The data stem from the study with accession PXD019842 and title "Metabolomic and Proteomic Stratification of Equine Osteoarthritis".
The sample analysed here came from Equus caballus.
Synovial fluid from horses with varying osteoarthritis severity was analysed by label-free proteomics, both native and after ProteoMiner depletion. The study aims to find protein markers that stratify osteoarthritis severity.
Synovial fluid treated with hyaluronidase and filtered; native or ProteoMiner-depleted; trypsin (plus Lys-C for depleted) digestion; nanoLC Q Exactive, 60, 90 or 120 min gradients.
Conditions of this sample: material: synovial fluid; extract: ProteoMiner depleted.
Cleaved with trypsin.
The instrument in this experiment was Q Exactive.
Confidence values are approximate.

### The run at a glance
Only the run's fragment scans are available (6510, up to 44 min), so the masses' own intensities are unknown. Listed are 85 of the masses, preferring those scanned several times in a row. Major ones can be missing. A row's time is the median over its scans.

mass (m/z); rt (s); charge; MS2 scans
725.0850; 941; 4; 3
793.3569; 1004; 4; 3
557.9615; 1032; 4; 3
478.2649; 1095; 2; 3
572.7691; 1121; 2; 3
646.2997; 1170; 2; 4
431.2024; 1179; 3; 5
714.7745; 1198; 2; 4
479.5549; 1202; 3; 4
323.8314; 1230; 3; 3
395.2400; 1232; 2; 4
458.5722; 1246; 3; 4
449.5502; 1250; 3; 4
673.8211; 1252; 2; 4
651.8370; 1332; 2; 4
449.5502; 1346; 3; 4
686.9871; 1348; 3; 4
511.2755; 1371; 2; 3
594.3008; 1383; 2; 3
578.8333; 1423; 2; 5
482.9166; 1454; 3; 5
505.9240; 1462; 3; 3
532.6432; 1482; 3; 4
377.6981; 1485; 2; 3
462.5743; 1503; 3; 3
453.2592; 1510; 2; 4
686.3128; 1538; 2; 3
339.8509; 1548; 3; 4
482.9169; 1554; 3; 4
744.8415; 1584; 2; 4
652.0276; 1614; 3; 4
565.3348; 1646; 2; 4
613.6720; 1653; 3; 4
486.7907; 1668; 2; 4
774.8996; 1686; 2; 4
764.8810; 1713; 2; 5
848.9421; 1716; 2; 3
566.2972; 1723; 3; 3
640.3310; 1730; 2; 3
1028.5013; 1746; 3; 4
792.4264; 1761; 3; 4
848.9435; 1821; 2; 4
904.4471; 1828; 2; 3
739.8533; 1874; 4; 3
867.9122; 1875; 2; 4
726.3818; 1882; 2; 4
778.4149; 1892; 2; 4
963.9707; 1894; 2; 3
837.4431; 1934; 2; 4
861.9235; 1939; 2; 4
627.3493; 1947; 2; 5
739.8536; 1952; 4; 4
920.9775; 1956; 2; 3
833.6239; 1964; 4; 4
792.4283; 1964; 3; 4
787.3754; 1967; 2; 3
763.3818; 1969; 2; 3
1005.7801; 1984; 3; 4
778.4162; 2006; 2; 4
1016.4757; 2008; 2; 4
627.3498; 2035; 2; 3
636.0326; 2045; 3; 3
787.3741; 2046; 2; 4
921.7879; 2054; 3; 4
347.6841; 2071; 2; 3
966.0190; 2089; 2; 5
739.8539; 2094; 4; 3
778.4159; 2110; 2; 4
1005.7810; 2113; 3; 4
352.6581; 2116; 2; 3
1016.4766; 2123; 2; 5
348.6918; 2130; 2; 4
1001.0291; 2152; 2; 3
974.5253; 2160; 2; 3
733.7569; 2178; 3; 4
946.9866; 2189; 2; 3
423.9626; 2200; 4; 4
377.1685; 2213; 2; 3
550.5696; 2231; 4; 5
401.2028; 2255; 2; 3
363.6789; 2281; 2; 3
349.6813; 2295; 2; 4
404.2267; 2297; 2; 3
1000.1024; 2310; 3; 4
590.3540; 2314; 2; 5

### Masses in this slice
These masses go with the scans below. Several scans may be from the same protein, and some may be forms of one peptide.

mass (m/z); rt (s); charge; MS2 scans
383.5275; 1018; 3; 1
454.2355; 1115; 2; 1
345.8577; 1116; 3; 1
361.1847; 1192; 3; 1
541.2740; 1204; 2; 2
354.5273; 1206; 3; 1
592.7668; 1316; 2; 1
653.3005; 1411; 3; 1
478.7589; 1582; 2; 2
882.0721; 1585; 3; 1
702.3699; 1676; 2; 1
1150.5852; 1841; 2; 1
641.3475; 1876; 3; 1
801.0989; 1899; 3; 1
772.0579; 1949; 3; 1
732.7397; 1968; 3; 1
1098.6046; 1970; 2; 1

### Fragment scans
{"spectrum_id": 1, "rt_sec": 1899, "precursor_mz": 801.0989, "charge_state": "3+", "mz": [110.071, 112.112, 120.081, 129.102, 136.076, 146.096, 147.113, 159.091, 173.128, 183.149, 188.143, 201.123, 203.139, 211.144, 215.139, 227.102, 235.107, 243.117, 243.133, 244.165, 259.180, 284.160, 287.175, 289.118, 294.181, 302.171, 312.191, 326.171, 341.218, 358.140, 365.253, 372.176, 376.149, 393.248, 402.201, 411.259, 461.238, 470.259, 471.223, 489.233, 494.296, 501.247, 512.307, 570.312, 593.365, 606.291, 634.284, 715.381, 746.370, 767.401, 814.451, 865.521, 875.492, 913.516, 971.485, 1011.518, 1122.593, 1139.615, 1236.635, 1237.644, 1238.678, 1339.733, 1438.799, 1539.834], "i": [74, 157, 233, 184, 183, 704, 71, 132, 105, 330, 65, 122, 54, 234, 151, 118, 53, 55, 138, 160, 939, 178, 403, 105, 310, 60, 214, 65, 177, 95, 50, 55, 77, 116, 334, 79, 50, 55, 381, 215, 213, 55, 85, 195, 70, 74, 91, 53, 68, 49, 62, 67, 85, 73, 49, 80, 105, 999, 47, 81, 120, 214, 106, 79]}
Peptide: [Delta:H(2)C(2)]-LFDSYPITVTVPEVVSRNNPK (fairly high)
Protein: Clusterin (CLU, Q29482)
Peak identities: 112.112 is a1; 120.081 is imm. F; 129.102 is y1-H2O; 136.076 is imm. Y; 147.113 is y1; 173.128 is TV-CO internal; 183.149 is PI-CO internal; 201.123 is TV internal; 211.144 is PI internal; 215.139 is IT internal; 227.102 is PE internal; 244.165 is y2; 259.180 is a2; 284.160 is TVT-H2O internal; 287.175 is b2; 294.181 is PIT-H2O internal; 302.171 is TVT internal; 312.191 is PIT internal; 326.171 is VPE internal; 402.201 is b3; 411.259 is PITV internal; 461.238 is a4; 471.223 is b4-H2O; 489.233 is b4; 512.307 is PITVT internal; 570.312 is y10²⁺; 634.284 is b5-H2O; 715.381 is y6; 814.451 is y7; 875.492 is y16²⁺; 913.516 is y8; 1122.593 is y10-NH3; 1139.615 is y10; 1238.678 is y11; 1339.733 is y12; 1438.799 is y13; 1539.834 is y14

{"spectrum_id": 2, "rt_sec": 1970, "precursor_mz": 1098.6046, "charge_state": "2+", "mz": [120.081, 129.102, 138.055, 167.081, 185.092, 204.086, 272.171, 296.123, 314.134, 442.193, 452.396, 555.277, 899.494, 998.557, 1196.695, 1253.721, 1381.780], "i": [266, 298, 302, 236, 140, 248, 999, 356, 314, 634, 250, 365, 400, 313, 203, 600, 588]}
Peptide: FLPSEQIQGVVVSAINLEPR (fairly high)
Protein: Cartilage intermediate layer protein (CILP, F7C2J3)
Peak identities: 120.081 is imm. F; 167.081 is PS-H2O internal; 185.092 is PS internal; 272.171 is y2; 296.123 is PSE-H2O internal; 314.134 is PSE internal; 442.193 is PSEQ internal; 555.277 is PSEQI internal; 899.494 is y8; 998.557 is y9; 1196.695 is y11; 1253.721 is y12; 1381.780 is y13

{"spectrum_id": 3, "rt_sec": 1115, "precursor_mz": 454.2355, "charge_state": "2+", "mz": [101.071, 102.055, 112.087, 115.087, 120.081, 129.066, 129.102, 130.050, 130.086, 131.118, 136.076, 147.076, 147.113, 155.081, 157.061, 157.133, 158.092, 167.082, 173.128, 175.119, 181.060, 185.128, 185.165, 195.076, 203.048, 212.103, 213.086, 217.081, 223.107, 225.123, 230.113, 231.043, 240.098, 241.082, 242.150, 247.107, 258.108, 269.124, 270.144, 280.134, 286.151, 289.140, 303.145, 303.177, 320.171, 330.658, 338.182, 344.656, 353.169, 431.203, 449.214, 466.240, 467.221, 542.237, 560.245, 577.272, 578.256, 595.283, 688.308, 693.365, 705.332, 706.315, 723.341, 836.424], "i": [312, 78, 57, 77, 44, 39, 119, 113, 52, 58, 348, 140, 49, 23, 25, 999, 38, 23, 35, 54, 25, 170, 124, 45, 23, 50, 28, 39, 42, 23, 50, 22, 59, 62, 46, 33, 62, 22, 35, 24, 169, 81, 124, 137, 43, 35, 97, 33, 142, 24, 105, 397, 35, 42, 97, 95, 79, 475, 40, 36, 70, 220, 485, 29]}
Peptide: ALQEYRQ (high)
Protein: Clusterin (CLU, Q29482)
Peak identities: 101.071 is imm. Q; 102.055 is imm. E; 112.087 is imm. R-NH3; 129.066 is y1-H2O; 130.050 is y1-NH3; 136.076 is imm. Y; 147.076 is y1; 157.133 is a2; 185.128 is b2; 230.113 is QE-CO internal; 240.098 is QE-H2O internal; 242.150 is LQ internal; 258.108 is QE internal; 286.151 is y2-NH3; 289.140 is y4-H2O²⁺; 303.177 is y2; 320.171 is YR internal; 353.169 is y5-H2O²⁺; 449.214 is y3-NH3; 466.240 is y3; 577.272 is y4-H2O; 578.256 is y4-NH3; 595.283 is y4; 705.332 is y5-H2O; 706.315 is y5-NH3; 723.341 is y5; 836.424 is y6

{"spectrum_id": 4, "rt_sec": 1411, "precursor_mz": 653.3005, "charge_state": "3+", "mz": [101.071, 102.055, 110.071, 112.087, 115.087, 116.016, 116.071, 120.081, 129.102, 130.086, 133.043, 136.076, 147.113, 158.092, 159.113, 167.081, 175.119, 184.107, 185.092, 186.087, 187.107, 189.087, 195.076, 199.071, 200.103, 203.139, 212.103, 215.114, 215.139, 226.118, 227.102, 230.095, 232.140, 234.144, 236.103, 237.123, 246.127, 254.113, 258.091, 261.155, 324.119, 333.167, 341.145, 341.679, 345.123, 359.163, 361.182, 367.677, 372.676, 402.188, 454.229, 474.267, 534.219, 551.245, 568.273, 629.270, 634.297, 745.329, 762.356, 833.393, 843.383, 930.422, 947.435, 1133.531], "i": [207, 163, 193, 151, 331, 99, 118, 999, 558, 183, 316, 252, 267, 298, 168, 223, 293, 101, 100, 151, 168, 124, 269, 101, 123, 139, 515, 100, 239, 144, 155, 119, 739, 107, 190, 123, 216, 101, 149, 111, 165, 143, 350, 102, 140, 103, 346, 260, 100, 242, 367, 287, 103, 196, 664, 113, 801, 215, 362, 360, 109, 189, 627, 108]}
Peptide: NPELNPC[Carbamidomethyl]SVNAQC[Carbamidomethyl]IEGR (high)
Protein: Thrombospondin-4 (THBS4, F7E0P3)
Peak identities: 101.071 is imm. Q; 102.055 is imm. E; 112.087 is imm. R-NH3; 133.043 is imm. C(cam); 158.092 is y1-NH3; 159.113 is SV-CO internal; 175.119 is y1; 184.107 is a2; 186.087 is NA internal; 187.107 is SV internal; 195.076 is b2-NH3; 200.103 is AQ internal; 212.103 is b2; 215.114 is y2-NH3; 227.102 is PE internal; 230.095 is PC[Carbamidomethyl]-CO internal; 232.140 is y2; 258.091 is PC[Carbamidomethyl] internal; 324.119 is b3-NH3; 341.145 is b3; 345.123 is PC[Carbamidomethyl]S internal; 361.182 is y3; 372.676 is y6-H2O²⁺; 454.229 is b4; 474.267 is y4; 551.245 is b5-NH3; 568.273 is b5; 629.270 is PC[Carbamidomethyl]SVNA internal; 634.297 is y5; 745.329 is y6-NH3; 762.356 is y6; 833.393 is y7; 947.435 is y8; 1133.531 is y10

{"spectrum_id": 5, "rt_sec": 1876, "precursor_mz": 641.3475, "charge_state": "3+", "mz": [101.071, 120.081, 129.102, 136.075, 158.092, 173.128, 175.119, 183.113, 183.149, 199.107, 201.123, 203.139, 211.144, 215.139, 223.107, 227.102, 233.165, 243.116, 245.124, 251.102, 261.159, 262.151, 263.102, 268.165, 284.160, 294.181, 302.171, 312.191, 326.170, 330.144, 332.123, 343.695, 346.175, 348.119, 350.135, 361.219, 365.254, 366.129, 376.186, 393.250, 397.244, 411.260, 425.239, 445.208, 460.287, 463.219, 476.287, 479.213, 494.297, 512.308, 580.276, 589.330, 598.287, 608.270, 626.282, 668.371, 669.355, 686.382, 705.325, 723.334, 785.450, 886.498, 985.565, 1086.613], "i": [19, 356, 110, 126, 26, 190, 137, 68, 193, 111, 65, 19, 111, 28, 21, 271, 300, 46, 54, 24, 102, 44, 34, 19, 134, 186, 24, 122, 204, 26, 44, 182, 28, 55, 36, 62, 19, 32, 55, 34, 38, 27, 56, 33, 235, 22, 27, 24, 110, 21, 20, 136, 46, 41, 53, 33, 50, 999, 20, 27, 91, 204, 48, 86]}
Peptide: LFDSYPITVTVPEVVSR (high)
Protein: Clusterin (CLU, Q29482)
Peak identities: 120.081 is imm. F; 136.075 is imm. Y; 158.092 is y1-NH3; 173.128 is TV-CO internal; 175.119 is y1; 183.113 is TV-H2O internal; 183.149 is PI-CO internal; 199.107 is PE-CO internal; 201.123 is TV internal; 211.144 is PI internal; 215.139 is IT internal; 223.107 is SY-CO internal; 227.102 is PE internal; 233.165 is a2; 245.124 is y2-NH3; 251.102 is SY internal; 261.159 is b2; 262.151 is y2; 263.102 is FD internal; 284.160 is TVT-H2O internal; 294.181 is PIT-H2O internal; 302.171 is TVT internal; 312.191 is PIT internal; 326.170 is VPE internal; 332.123 is FDS-H2O internal; 343.695 is y6²⁺; 348.119 is DSY-H2O internal; 350.135 is FDS internal; 361.219 is y3; 366.129 is DSY internal; 376.186 is b3; 397.244 is VTVP internal; 411.260 is PITV internal; 425.239 is VPEV internal; 445.208 is b4-H2O; 460.287 is y4; 463.219 is b4; 512.308 is PITVT internal; 589.330 is y5; 598.287 is a5; 608.270 is b5-H2O; 626.282 is b5; 668.371 is y6-H2O; 669.355 is y6-NH3; 686.382 is y6; 705.325 is b6-H2O; 723.334 is b6; 785.450 is y7; 886.498 is y8; 985.565 is y9; 1086.613 is y10

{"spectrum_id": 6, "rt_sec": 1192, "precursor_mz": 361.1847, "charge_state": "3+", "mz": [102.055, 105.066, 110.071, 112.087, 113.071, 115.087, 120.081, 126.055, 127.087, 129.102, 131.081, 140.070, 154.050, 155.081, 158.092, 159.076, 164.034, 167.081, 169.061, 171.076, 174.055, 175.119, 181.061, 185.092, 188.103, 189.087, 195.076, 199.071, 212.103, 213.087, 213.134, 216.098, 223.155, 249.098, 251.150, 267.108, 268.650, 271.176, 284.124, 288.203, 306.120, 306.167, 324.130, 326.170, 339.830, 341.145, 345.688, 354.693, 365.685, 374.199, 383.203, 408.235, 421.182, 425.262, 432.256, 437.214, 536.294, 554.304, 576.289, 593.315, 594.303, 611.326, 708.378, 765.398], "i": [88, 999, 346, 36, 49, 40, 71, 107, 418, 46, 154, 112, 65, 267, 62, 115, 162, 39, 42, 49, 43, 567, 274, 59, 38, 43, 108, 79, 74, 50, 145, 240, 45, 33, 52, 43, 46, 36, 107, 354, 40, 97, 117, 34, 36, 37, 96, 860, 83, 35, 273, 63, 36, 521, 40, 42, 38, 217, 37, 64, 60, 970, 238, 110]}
Peptide: SQTGPGEHLR (high)
Protein: Thrombospondin-4 (THBS4, F7E0P3)
Peak identities: 102.055 is imm. E; 110.071 is imm. H; 112.087 is imm. R-NH3; 127.087 is GP-CO internal; 131.081 is TG-CO internal; 155.081 is GP internal; 158.092 is y1-NH3; 159.076 is TG internal; 175.119 is y1; 188.103 is a2; 199.071 is b2-NH3; 212.103 is GPG internal; 213.134 is y3²⁺; 216.098 is b2; 223.155 is HL-CO internal; 249.098 is EH-H2O internal; 251.150 is HL internal; 267.108 is EH internal; 268.650 is y4-H2O²⁺; 271.176 is y2-NH3; 284.124 is PGE internal; 288.203 is y2; 306.120 is GEH-H2O internal; 306.167 is y5²⁺; 324.130 is GEH internal; 341.145 is GPGE internal; 345.688 is y6-H2O²⁺; 354.693 is y6²⁺; 374.199 is y7-H2O²⁺; 383.203 is y7²⁺; 408.235 is y3-NH3; 421.182 is PGEH internal; 425.262 is y3; 437.214 is GEHL internal; 536.294 is y4-H2O; 554.304 is y4; 593.315 is y5-H2O; 594.303 is y5-NH3; 611.326 is y5; 708.378 is y6; 765.398 is y7

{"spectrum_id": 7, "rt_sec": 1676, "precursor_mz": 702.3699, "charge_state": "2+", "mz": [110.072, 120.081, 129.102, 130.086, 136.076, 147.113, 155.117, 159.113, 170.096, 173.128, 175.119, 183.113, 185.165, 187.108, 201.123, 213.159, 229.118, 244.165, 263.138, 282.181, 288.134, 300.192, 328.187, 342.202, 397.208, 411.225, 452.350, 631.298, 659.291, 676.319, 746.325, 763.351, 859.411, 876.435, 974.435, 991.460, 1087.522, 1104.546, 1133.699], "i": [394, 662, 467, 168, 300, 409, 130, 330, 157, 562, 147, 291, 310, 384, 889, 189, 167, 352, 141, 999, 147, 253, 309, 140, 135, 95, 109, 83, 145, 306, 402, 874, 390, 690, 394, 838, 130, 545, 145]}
Peptide: LSVLDLSC[Carbamidomethyl]NRLN (high)
Protein: Monocyte differentiation antigen CD14 (CD14, Q9TTT3)
Peak identities: 159.113 is SV-CO internal; 173.128 is a2; 183.113 is b2-H2O; 185.165 is VL-CO internal; 187.108 is SV internal; 201.123 is b2; 213.159 is VL internal; 229.118 is y2-NH3; 282.181 is b3-H2O; 300.192 is b3; 328.187 is VLD internal; 342.202 is LDL internal; 659.291 is y5-NH3; 676.319 is y5; 746.325 is y6-NH3; 763.351 is y6; 859.411 is y7-NH3; 876.435 is y7; 974.435 is y8-NH3; 991.460 is y8; 1087.522 is y9-NH3; 1104.546 is y9

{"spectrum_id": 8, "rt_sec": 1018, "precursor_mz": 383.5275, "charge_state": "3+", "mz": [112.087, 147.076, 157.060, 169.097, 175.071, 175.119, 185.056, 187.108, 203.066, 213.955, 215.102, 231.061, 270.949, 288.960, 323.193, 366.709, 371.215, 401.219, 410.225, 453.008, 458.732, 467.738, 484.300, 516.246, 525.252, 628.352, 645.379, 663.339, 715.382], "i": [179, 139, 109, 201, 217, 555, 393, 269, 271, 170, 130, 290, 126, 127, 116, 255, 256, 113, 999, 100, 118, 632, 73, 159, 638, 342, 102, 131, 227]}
Peptide: VDDSSGSIGRR (high)
Protein: Glycine--tRNA ligase (GARS1, F7CMB4)
Peak identities: 112.087 is imm. R-NH3; 147.076 is SS-CO internal; 157.060 is SS-H2O internal; 175.071 is SS internal; 175.119 is y1; 185.056 is DS-H2O internal; 187.108 is a2; 203.066 is DS internal; 215.102 is b2; 231.061 is DD internal; 323.193 is y6²⁺; 366.709 is y7²⁺; 371.215 is y3-NH3; 401.219 is y8-H2O²⁺; 410.225 is y8²⁺; 458.732 is y9-H2O²⁺; 467.738 is y9²⁺; 484.300 is y4-NH3; 516.246 is y10-H2O²⁺; 525.252 is y10²⁺; 628.352 is y6-NH3; 645.379 is y6; 715.382 is y7-NH3

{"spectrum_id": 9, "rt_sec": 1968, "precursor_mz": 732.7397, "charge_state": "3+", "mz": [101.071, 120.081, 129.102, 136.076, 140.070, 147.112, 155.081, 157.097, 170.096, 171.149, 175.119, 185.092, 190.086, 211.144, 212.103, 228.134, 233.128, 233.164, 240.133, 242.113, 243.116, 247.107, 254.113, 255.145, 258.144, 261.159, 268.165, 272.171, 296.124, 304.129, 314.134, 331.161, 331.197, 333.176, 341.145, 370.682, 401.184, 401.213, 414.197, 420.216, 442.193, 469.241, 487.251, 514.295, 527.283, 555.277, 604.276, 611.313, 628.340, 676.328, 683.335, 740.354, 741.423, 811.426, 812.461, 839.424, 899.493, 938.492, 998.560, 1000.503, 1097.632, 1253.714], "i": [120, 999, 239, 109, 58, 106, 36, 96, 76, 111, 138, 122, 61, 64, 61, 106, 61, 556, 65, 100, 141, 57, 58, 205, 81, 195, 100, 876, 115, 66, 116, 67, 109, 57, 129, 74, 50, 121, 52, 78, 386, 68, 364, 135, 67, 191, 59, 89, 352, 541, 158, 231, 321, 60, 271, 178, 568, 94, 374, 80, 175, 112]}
Same neutral mass as scan 2, at another charge and at about the same time. Shared peaks include that scan's y2, y8, y9 and y12.
Peptide: FLPSEQIQGVVVSAINLEPR (high)
Protein: Cartilage intermediate layer protein (CILP, F7C2J3)
Peak identities: 101.071 is imm. Q; 120.081 is imm. F; 129.102 is GV-CO internal; 157.097 is GV internal; 175.119 is y1; 185.092 is PS internal; 211.144 is LP internal; 228.134 is IN internal; 233.164 is a2; 240.133 is VSA-H2O internal; 255.145 is y2-NH3; 258.144 is VSA internal; 261.159 is b2; 272.171 is y2; 296.124 is PSE-H2O internal; 314.134 is PSE internal; 401.213 is y3; 442.193 is PSEQ internal; 514.295 is y4; 555.277 is PSEQI internal; 611.313 is y5-NH3; 628.340 is y5; 683.335 is PSEQIQ internal; 741.423 is y6; 812.461 is y7; 899.493 is y8; 998.560 is y9; 1000.503 is b9; 1097.632 is y10; 1253.714 is y12

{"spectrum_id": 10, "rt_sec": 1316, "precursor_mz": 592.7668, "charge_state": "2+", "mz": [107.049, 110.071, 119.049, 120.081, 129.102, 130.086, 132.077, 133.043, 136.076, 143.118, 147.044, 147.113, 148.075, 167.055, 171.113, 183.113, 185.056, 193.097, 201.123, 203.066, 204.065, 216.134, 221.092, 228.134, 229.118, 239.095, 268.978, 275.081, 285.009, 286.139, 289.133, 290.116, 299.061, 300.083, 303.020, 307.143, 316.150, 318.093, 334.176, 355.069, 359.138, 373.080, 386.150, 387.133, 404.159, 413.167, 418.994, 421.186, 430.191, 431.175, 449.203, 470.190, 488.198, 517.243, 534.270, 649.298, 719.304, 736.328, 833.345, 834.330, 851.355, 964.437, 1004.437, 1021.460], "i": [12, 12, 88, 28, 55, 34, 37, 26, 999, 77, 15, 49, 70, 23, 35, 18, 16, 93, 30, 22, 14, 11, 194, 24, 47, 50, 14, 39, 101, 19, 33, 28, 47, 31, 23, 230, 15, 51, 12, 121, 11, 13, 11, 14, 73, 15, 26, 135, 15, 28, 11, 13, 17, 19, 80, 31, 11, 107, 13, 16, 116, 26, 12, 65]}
Peptide: YGLDSDLNC[Carbamidomethyl]K (high)
Protein: Serpin family F member 1 (SERPINF1, A0A9L0TIY3)
Peak identities: 129.102 is y1-H2O; 130.086 is y1-NH3; 133.043 is imm. C(cam); 136.076 is imm. Y; 143.118 is GL-CO internal; 147.113 is y1; 171.113 is GL internal; 185.056 is DS-H2O internal; 193.097 is a2; 201.123 is LD-CO internal; 203.066 is DS internal; 221.092 is b2; 228.134 is LN internal; 229.118 is LD internal; 275.081 is NC[Carbamidomethyl] internal; 286.139 is GLD internal; 289.133 is y2-H2O; 290.116 is y2-NH3; 300.083 is DSD-H2O internal; 307.143 is y2; 316.150 is y5-H2O²⁺; 318.093 is DSD internal; 334.176 is b3; 404.159 is y3-NH3; 421.186 is y3; 430.191 is SDLN internal; 431.175 is LDSD internal; 449.203 is b4; 517.243 is y4-NH3; 534.270 is y4; 649.298 is y5; 719.304 is y6-NH3; 736.328 is y6; 833.345 is y7-H2O; 834.330 is y7-NH3; 851.355 is y7; 964.437 is y8; 1004.437 is y9-NH3; 1021.460 is y9

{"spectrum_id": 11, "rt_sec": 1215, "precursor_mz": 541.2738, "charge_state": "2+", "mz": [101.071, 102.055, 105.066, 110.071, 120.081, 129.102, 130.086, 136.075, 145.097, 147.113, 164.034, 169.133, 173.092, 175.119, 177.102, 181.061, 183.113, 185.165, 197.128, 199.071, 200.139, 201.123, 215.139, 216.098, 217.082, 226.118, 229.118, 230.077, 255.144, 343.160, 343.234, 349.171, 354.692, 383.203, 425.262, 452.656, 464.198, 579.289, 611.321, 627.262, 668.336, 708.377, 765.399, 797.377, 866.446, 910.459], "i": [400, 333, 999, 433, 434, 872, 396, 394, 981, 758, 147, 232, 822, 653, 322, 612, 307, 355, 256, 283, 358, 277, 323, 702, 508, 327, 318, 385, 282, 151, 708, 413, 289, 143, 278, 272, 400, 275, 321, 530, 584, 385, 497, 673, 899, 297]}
Same neutral mass as scan 6, in a different charge state and at about the same time. Recurring here: scan 6's b2, y1, y3, y5, y6, y6²⁺, y7 and y7²⁺.
Peptide: SQTGPGEHLR (high)
Protein: Thrombospondin-4 (THBS4, F7E0P3)
Peak identities: 101.071 is imm. Q; 102.055 is imm. E; 110.071 is imm. H; 175.119 is y1; 199.071 is b2-NH3; 216.098 is b2; 354.692 is y6²⁺; 383.203 is y7²⁺; 425.262 is y3; 611.321 is y5; 708.377 is y6; 765.399 is y7; 866.446 is y8

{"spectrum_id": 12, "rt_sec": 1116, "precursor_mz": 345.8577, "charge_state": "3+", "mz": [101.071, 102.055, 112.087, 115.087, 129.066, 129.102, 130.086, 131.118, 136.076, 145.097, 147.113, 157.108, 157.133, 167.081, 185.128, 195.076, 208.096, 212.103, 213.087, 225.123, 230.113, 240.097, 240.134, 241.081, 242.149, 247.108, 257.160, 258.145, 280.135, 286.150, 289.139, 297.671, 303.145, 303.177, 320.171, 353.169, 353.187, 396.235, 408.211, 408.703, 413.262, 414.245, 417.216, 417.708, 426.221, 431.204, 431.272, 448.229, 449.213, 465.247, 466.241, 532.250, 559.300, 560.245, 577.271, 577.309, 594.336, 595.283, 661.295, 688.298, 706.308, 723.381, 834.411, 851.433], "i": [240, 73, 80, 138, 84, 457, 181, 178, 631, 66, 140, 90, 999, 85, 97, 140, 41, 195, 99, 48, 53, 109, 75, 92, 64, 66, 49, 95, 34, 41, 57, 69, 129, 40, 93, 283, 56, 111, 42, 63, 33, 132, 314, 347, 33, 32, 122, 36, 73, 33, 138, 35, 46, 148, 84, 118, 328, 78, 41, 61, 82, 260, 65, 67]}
Relative to scan 3, this peptide measures about 128.09 Da heavier. Shared peaks include scan 3's b2. Shifted by that mass: that scan's y2 to 431.272 (y3 here), y3 to 594.336 (y4 here), y4 to 723.381 (y5 here), y5 to 851.433 (y6 here).
Peptide: ALQEYRQK (high)
Protein: Clusterin (CLU, Q29482)
Peak identities: 101.071 is imm. Q; 102.055 is imm. E; 112.087 is imm. R-NH3; 129.102 is y1-H2O; 130.086 is y1-NH3; 136.076 is imm. Y; 147.113 is y1; 157.133 is a2; 185.128 is b2; 242.149 is LQ internal; 257.160 is y2-H2O; 258.145 is y2-NH3; 297.671 is y4²⁺; 320.171 is YR internal; 353.187 is y5-H2O²⁺; 413.262 is y3-H2O; 414.245 is y3-NH3; 417.216 is y6-H2O²⁺; 417.708 is y6-NH3²⁺; 426.221 is y6²⁺; 431.204 is EYR-H2O internal; 431.272 is y3; 448.229 is YRQ internal; 449.213 is EYR internal; 577.271 is QEYR internal; 577.309 is y4-NH3; 594.336 is y4; 723.381 is y5; 834.411 is y6-NH3; 851.433 is y6

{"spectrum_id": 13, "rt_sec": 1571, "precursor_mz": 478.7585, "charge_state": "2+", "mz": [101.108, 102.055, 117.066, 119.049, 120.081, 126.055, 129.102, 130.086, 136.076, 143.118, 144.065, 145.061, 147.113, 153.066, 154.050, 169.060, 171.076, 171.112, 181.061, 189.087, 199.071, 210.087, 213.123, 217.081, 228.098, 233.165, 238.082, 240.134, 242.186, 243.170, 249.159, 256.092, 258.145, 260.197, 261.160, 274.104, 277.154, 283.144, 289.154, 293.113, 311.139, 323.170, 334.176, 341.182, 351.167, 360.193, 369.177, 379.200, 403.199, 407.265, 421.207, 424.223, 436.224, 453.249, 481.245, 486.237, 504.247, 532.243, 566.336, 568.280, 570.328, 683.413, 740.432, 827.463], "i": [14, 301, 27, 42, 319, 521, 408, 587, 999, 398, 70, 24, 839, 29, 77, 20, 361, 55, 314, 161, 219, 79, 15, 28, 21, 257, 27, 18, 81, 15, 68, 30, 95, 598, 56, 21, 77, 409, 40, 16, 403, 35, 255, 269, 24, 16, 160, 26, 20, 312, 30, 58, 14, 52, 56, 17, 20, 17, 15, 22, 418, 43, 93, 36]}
Peptide: ESGLYFIK (high)
Protein: Fibrinogen gamma chain (FGG, F6W2Y1)
Peak identities: 101.108 is imm. K; 102.055 is a1; 117.066 is SG-CO internal; 120.081 is imm. F; 129.102 is y1-H2O; 130.086 is y1-NH3; 136.076 is imm. Y; 143.118 is GL-CO internal; 145.061 is SG internal; 147.113 is y1; 171.112 is GL internal; 189.087 is a2; 199.071 is b2-H2O; 217.081 is b2; 233.165 is FI-CO internal; 240.134 is SGL-H2O internal; 242.186 is y2-H2O; 243.170 is y2-NH3; 256.092 is b3-H2O; 258.145 is SGL internal; 260.197 is y2; 261.160 is FI internal; 274.104 is b3; 277.154 is y4-NH3²⁺; 283.144 is YF-CO internal; 311.139 is YF internal; 334.176 is GLY internal; 369.177 is b4-H2O; 407.265 is y3; 421.207 is SGLY internal; 424.223 is LYF internal; 481.245 is GLYF internal; 532.243 is b5-H2O; 570.328 is y4; 683.413 is y5; 740.432 is y6; 827.463 is y7

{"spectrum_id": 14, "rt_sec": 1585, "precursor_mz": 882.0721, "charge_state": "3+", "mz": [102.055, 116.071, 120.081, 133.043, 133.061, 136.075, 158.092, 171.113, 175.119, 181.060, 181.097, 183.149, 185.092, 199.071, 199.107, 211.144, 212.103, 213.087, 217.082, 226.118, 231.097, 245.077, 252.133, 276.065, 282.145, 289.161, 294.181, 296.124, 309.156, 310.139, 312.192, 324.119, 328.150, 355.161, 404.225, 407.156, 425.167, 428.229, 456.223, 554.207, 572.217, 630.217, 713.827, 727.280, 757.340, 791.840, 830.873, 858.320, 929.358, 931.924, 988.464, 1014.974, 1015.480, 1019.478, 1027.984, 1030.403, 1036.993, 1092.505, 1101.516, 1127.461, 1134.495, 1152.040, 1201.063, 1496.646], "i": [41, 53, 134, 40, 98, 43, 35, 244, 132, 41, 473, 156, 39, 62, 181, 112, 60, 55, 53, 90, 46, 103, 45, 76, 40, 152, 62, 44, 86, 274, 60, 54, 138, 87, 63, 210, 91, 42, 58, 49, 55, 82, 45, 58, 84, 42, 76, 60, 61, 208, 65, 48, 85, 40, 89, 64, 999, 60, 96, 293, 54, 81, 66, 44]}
Peptide: EDPTEPLTTFSQFGSC[Carbamidomethyl]GRTETAGR (fairly high)
Protein: Factor VII-activating protease (HABP2, A0A5F5PJC3)
Peak identities: 102.055 is a1; 120.081 is imm. F; 133.043 is imm. C(cam); 158.092 is y1-NH3; 175.119 is y1; 217.082 is a2; 245.077 is b2; 294.181 is PLT-H2O internal; 310.139 is PTE-H2O internal; 312.192 is PLT internal; 324.119 is b3-H2O; 328.150 is PTE internal; 404.225 is y4; 425.167 is b4-H2O; 554.207 is b5-H2O; 572.217 is b5; 713.827 is y13²⁺; 757.340 is y14²⁺; 830.873 is y15²⁺; 931.924 is y17²⁺; 988.464 is y18²⁺; 1027.984 is y19-H2O²⁺; 1036.993 is y19²⁺; 1092.505 is y20-H2O²⁺; 1101.516 is y20²⁺; 1134.495 is y11-NH3; 1152.040 is y21²⁺; 1496.646 is y14-NH3

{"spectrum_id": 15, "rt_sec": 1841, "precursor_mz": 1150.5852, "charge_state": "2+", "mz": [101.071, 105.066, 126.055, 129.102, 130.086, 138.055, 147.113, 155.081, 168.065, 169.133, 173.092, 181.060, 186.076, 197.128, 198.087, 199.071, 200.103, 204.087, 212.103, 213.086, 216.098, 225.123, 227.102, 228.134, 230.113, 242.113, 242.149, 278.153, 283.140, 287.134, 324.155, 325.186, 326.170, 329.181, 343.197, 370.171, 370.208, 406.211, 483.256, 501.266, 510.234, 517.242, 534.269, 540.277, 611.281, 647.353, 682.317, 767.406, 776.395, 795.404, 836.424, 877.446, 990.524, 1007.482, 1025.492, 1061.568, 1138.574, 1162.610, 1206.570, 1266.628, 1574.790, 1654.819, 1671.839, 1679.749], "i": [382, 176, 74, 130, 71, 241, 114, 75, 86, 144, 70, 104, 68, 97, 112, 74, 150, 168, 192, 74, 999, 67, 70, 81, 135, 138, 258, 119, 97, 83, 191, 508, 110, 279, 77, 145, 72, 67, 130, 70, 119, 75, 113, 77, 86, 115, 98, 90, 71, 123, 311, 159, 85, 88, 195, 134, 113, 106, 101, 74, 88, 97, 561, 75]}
Peptide: SQLQTAPPEWTALTEIQQMK (high)
Protein: Fibrinogen alpha chain (FGA, A0A3Q2HTG2)
Peak identities: 101.071 is imm. Q; 129.102 is y1-H2O; 130.086 is y1-NH3; 147.113 is y1; 155.081 is TA-H2O internal; 173.092 is TA internal; 198.087 is b2-H2O; 199.071 is b2-NH3; 212.103 is QT-H2O internal; 216.098 is b2; 227.102 is PE internal; 230.113 is QT internal; 242.149 is QL internal; 278.153 is y2; 324.155 is PPE internal; 325.186 is LQT-H2O internal; 329.181 is b3; 343.197 is LQT internal; 370.208 is QLQ internal; 406.211 is y3; 510.234 is PPEW internal; 517.242 is y4-NH3; 534.269 is y4; 540.277 is b5-H2O; 611.281 is PPEWT internal; 647.353 is y5; 682.317 is PPEWTA internal; 776.395 is y6; 836.424 is y14²⁺; 877.446 is y7; 990.524 is y8; 1061.568 is y9; 1162.610 is y10; 1574.790 is y13; 1654.819 is y14-NH3; 1671.839 is y14

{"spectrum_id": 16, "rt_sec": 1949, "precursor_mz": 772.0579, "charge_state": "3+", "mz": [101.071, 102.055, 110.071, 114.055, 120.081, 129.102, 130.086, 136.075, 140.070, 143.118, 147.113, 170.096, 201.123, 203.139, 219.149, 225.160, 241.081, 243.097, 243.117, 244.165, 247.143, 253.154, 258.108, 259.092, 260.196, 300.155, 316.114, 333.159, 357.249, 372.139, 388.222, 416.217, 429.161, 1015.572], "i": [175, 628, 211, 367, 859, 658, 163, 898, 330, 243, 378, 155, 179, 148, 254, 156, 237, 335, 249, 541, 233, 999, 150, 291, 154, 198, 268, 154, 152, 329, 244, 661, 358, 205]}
Peptide: unknown

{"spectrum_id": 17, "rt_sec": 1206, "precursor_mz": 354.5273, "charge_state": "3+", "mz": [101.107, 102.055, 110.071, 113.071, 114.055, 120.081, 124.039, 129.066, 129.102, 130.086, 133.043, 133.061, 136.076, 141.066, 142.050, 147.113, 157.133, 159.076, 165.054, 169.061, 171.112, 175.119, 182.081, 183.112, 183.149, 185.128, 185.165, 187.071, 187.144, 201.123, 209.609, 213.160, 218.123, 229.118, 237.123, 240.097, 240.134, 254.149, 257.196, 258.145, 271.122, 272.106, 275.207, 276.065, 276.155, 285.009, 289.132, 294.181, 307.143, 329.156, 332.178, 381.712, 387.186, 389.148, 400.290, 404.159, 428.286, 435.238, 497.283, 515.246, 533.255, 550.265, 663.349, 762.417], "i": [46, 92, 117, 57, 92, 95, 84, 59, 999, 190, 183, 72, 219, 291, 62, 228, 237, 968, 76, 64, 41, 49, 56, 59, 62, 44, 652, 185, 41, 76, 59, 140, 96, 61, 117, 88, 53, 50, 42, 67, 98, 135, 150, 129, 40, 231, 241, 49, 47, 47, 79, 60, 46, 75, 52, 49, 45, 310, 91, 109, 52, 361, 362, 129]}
Peptide: DAIVLDC[Carbamidomethyl]KK (high)
Protein: Complement component 4 binding protein alpha (C4BPA, A0A3Q2HVB6)
Peak identities: 101.107 is imm. K; 129.102 is y1-H2O; 130.086 is y1-NH3; 133.043 is imm. C(cam); 147.113 is y1; 159.076 is a2; 169.061 is b2-H2O; 187.071 is b2; 209.609 is y3-NH3²⁺; 218.123 is y3²⁺; 257.196 is y2-H2O; 275.207 is y2; 332.178 is y5²⁺; 381.712 is y6²⁺; 389.148 is LDC[Carbamidomethyl] internal; 404.159 is DC[Carbamidomethyl]K internal; 435.238 is y3; 550.265 is y4; 663.349 is y5; 762.417 is y6

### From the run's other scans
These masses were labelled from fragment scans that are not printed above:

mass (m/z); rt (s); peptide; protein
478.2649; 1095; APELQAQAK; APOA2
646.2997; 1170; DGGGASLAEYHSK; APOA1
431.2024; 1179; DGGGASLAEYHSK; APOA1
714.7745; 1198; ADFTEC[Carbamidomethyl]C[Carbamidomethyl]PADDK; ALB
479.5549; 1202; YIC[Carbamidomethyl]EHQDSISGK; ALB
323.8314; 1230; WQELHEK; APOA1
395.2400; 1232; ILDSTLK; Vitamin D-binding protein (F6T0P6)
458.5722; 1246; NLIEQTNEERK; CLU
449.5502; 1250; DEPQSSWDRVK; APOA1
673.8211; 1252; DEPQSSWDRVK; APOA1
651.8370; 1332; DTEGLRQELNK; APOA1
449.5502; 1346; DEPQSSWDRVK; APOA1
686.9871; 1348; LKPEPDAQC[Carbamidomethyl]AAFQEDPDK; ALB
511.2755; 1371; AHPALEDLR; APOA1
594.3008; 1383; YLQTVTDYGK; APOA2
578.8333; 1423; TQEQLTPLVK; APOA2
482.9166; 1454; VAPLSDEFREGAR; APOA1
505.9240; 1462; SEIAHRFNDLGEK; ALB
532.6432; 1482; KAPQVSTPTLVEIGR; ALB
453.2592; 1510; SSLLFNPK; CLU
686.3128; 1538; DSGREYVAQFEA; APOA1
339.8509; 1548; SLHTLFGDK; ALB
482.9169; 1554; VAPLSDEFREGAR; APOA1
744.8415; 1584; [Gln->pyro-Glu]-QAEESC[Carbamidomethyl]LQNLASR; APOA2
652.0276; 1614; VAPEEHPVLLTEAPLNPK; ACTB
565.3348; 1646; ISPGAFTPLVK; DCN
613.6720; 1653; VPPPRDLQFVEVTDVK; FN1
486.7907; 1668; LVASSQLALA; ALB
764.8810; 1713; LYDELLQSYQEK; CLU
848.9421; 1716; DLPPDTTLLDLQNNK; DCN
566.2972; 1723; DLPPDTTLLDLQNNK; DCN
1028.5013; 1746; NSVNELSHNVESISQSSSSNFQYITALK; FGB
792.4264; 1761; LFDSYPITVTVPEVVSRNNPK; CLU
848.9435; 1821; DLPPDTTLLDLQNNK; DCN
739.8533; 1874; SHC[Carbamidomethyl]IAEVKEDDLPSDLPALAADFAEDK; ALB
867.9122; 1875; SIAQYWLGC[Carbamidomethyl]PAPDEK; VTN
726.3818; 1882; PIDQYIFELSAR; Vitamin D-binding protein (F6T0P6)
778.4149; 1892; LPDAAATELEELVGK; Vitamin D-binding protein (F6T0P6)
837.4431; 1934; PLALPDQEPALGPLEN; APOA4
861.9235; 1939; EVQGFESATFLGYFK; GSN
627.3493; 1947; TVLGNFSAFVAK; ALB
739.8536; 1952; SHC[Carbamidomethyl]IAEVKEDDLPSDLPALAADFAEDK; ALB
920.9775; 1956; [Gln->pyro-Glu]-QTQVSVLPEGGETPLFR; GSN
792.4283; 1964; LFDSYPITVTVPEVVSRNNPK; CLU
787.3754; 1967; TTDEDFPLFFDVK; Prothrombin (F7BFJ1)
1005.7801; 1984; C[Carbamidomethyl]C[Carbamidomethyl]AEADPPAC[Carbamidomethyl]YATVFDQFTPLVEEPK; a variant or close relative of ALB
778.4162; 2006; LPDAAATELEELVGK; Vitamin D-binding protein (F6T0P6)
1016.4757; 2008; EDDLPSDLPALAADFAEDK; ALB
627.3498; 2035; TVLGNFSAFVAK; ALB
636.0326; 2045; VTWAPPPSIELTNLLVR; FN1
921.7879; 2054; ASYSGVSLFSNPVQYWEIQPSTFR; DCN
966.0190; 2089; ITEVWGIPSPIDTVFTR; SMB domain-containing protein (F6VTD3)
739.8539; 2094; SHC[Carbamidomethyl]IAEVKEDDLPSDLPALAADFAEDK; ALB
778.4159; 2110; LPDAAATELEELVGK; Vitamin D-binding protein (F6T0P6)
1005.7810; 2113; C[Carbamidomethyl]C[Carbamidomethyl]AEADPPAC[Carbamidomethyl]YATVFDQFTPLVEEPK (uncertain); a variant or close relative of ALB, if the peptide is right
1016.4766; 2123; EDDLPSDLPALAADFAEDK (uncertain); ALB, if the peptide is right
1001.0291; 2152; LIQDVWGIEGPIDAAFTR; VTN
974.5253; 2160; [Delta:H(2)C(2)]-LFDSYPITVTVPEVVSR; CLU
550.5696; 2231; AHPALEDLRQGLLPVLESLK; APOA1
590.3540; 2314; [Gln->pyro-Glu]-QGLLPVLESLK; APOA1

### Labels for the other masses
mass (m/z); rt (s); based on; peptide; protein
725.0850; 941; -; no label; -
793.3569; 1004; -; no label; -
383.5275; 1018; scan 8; VDDSSGSIGRR; GARS1
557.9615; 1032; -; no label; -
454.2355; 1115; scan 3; ALQEYRQ; CLU
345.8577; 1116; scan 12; ALQEYRQK; CLU
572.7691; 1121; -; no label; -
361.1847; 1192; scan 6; SQTGPGEHLR; THBS4
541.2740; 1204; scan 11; SQTGPGEHLR; THBS4
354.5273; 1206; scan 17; DAIVLDC[Carbamidomethyl]KK; C4BPA
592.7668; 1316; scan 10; YGLDSDLNC[Carbamidomethyl]K; SERPINF1
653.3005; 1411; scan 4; NPELNPC[Carbamidomethyl]SVNAQC[Carbamidomethyl]IEGR; THBS4
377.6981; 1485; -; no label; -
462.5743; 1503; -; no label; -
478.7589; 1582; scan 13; ESGLYFIK; FGG
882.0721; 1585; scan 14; EDPTEPLTTFSQFGSC[Carbamidomethyl]GRTETAGR; HABP2
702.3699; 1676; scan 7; LSVLDLSC[Carbamidomethyl]NRLN; CD14
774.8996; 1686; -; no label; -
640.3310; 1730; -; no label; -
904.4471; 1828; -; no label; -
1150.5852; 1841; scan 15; SQLQTAPPEWTALTEIQQMK; FGA
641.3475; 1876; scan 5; LFDSYPITVTVPEVVSR; CLU
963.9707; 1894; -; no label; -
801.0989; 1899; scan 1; [Delta:H(2)C(2)]-LFDSYPITVTVPEVVSRNNPK; CLU
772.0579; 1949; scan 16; no label; -
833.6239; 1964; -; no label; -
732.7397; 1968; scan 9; FLPSEQIQGVVVSAINLEPR; CILP
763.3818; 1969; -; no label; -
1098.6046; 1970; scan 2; FLPSEQIQGVVVSAINLEPR; CILP
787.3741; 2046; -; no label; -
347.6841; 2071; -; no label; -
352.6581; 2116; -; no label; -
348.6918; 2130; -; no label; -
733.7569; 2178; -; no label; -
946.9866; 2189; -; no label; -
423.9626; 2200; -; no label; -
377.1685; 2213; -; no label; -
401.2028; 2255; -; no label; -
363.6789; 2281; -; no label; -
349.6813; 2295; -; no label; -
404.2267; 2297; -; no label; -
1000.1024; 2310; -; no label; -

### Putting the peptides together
- Scans 1, 3, 5 and 12: 4 peptides of Clusterin (CLU, Q29482). These scans cover residues 409-429 and 438-445 of its 449 residues.
- Scans 4, 6 and 11: 2 peptides of Thrombospondin-4 (THBS4, F7E0P3). These scans cover residues 426-442 and 841-850 of its 961 residues.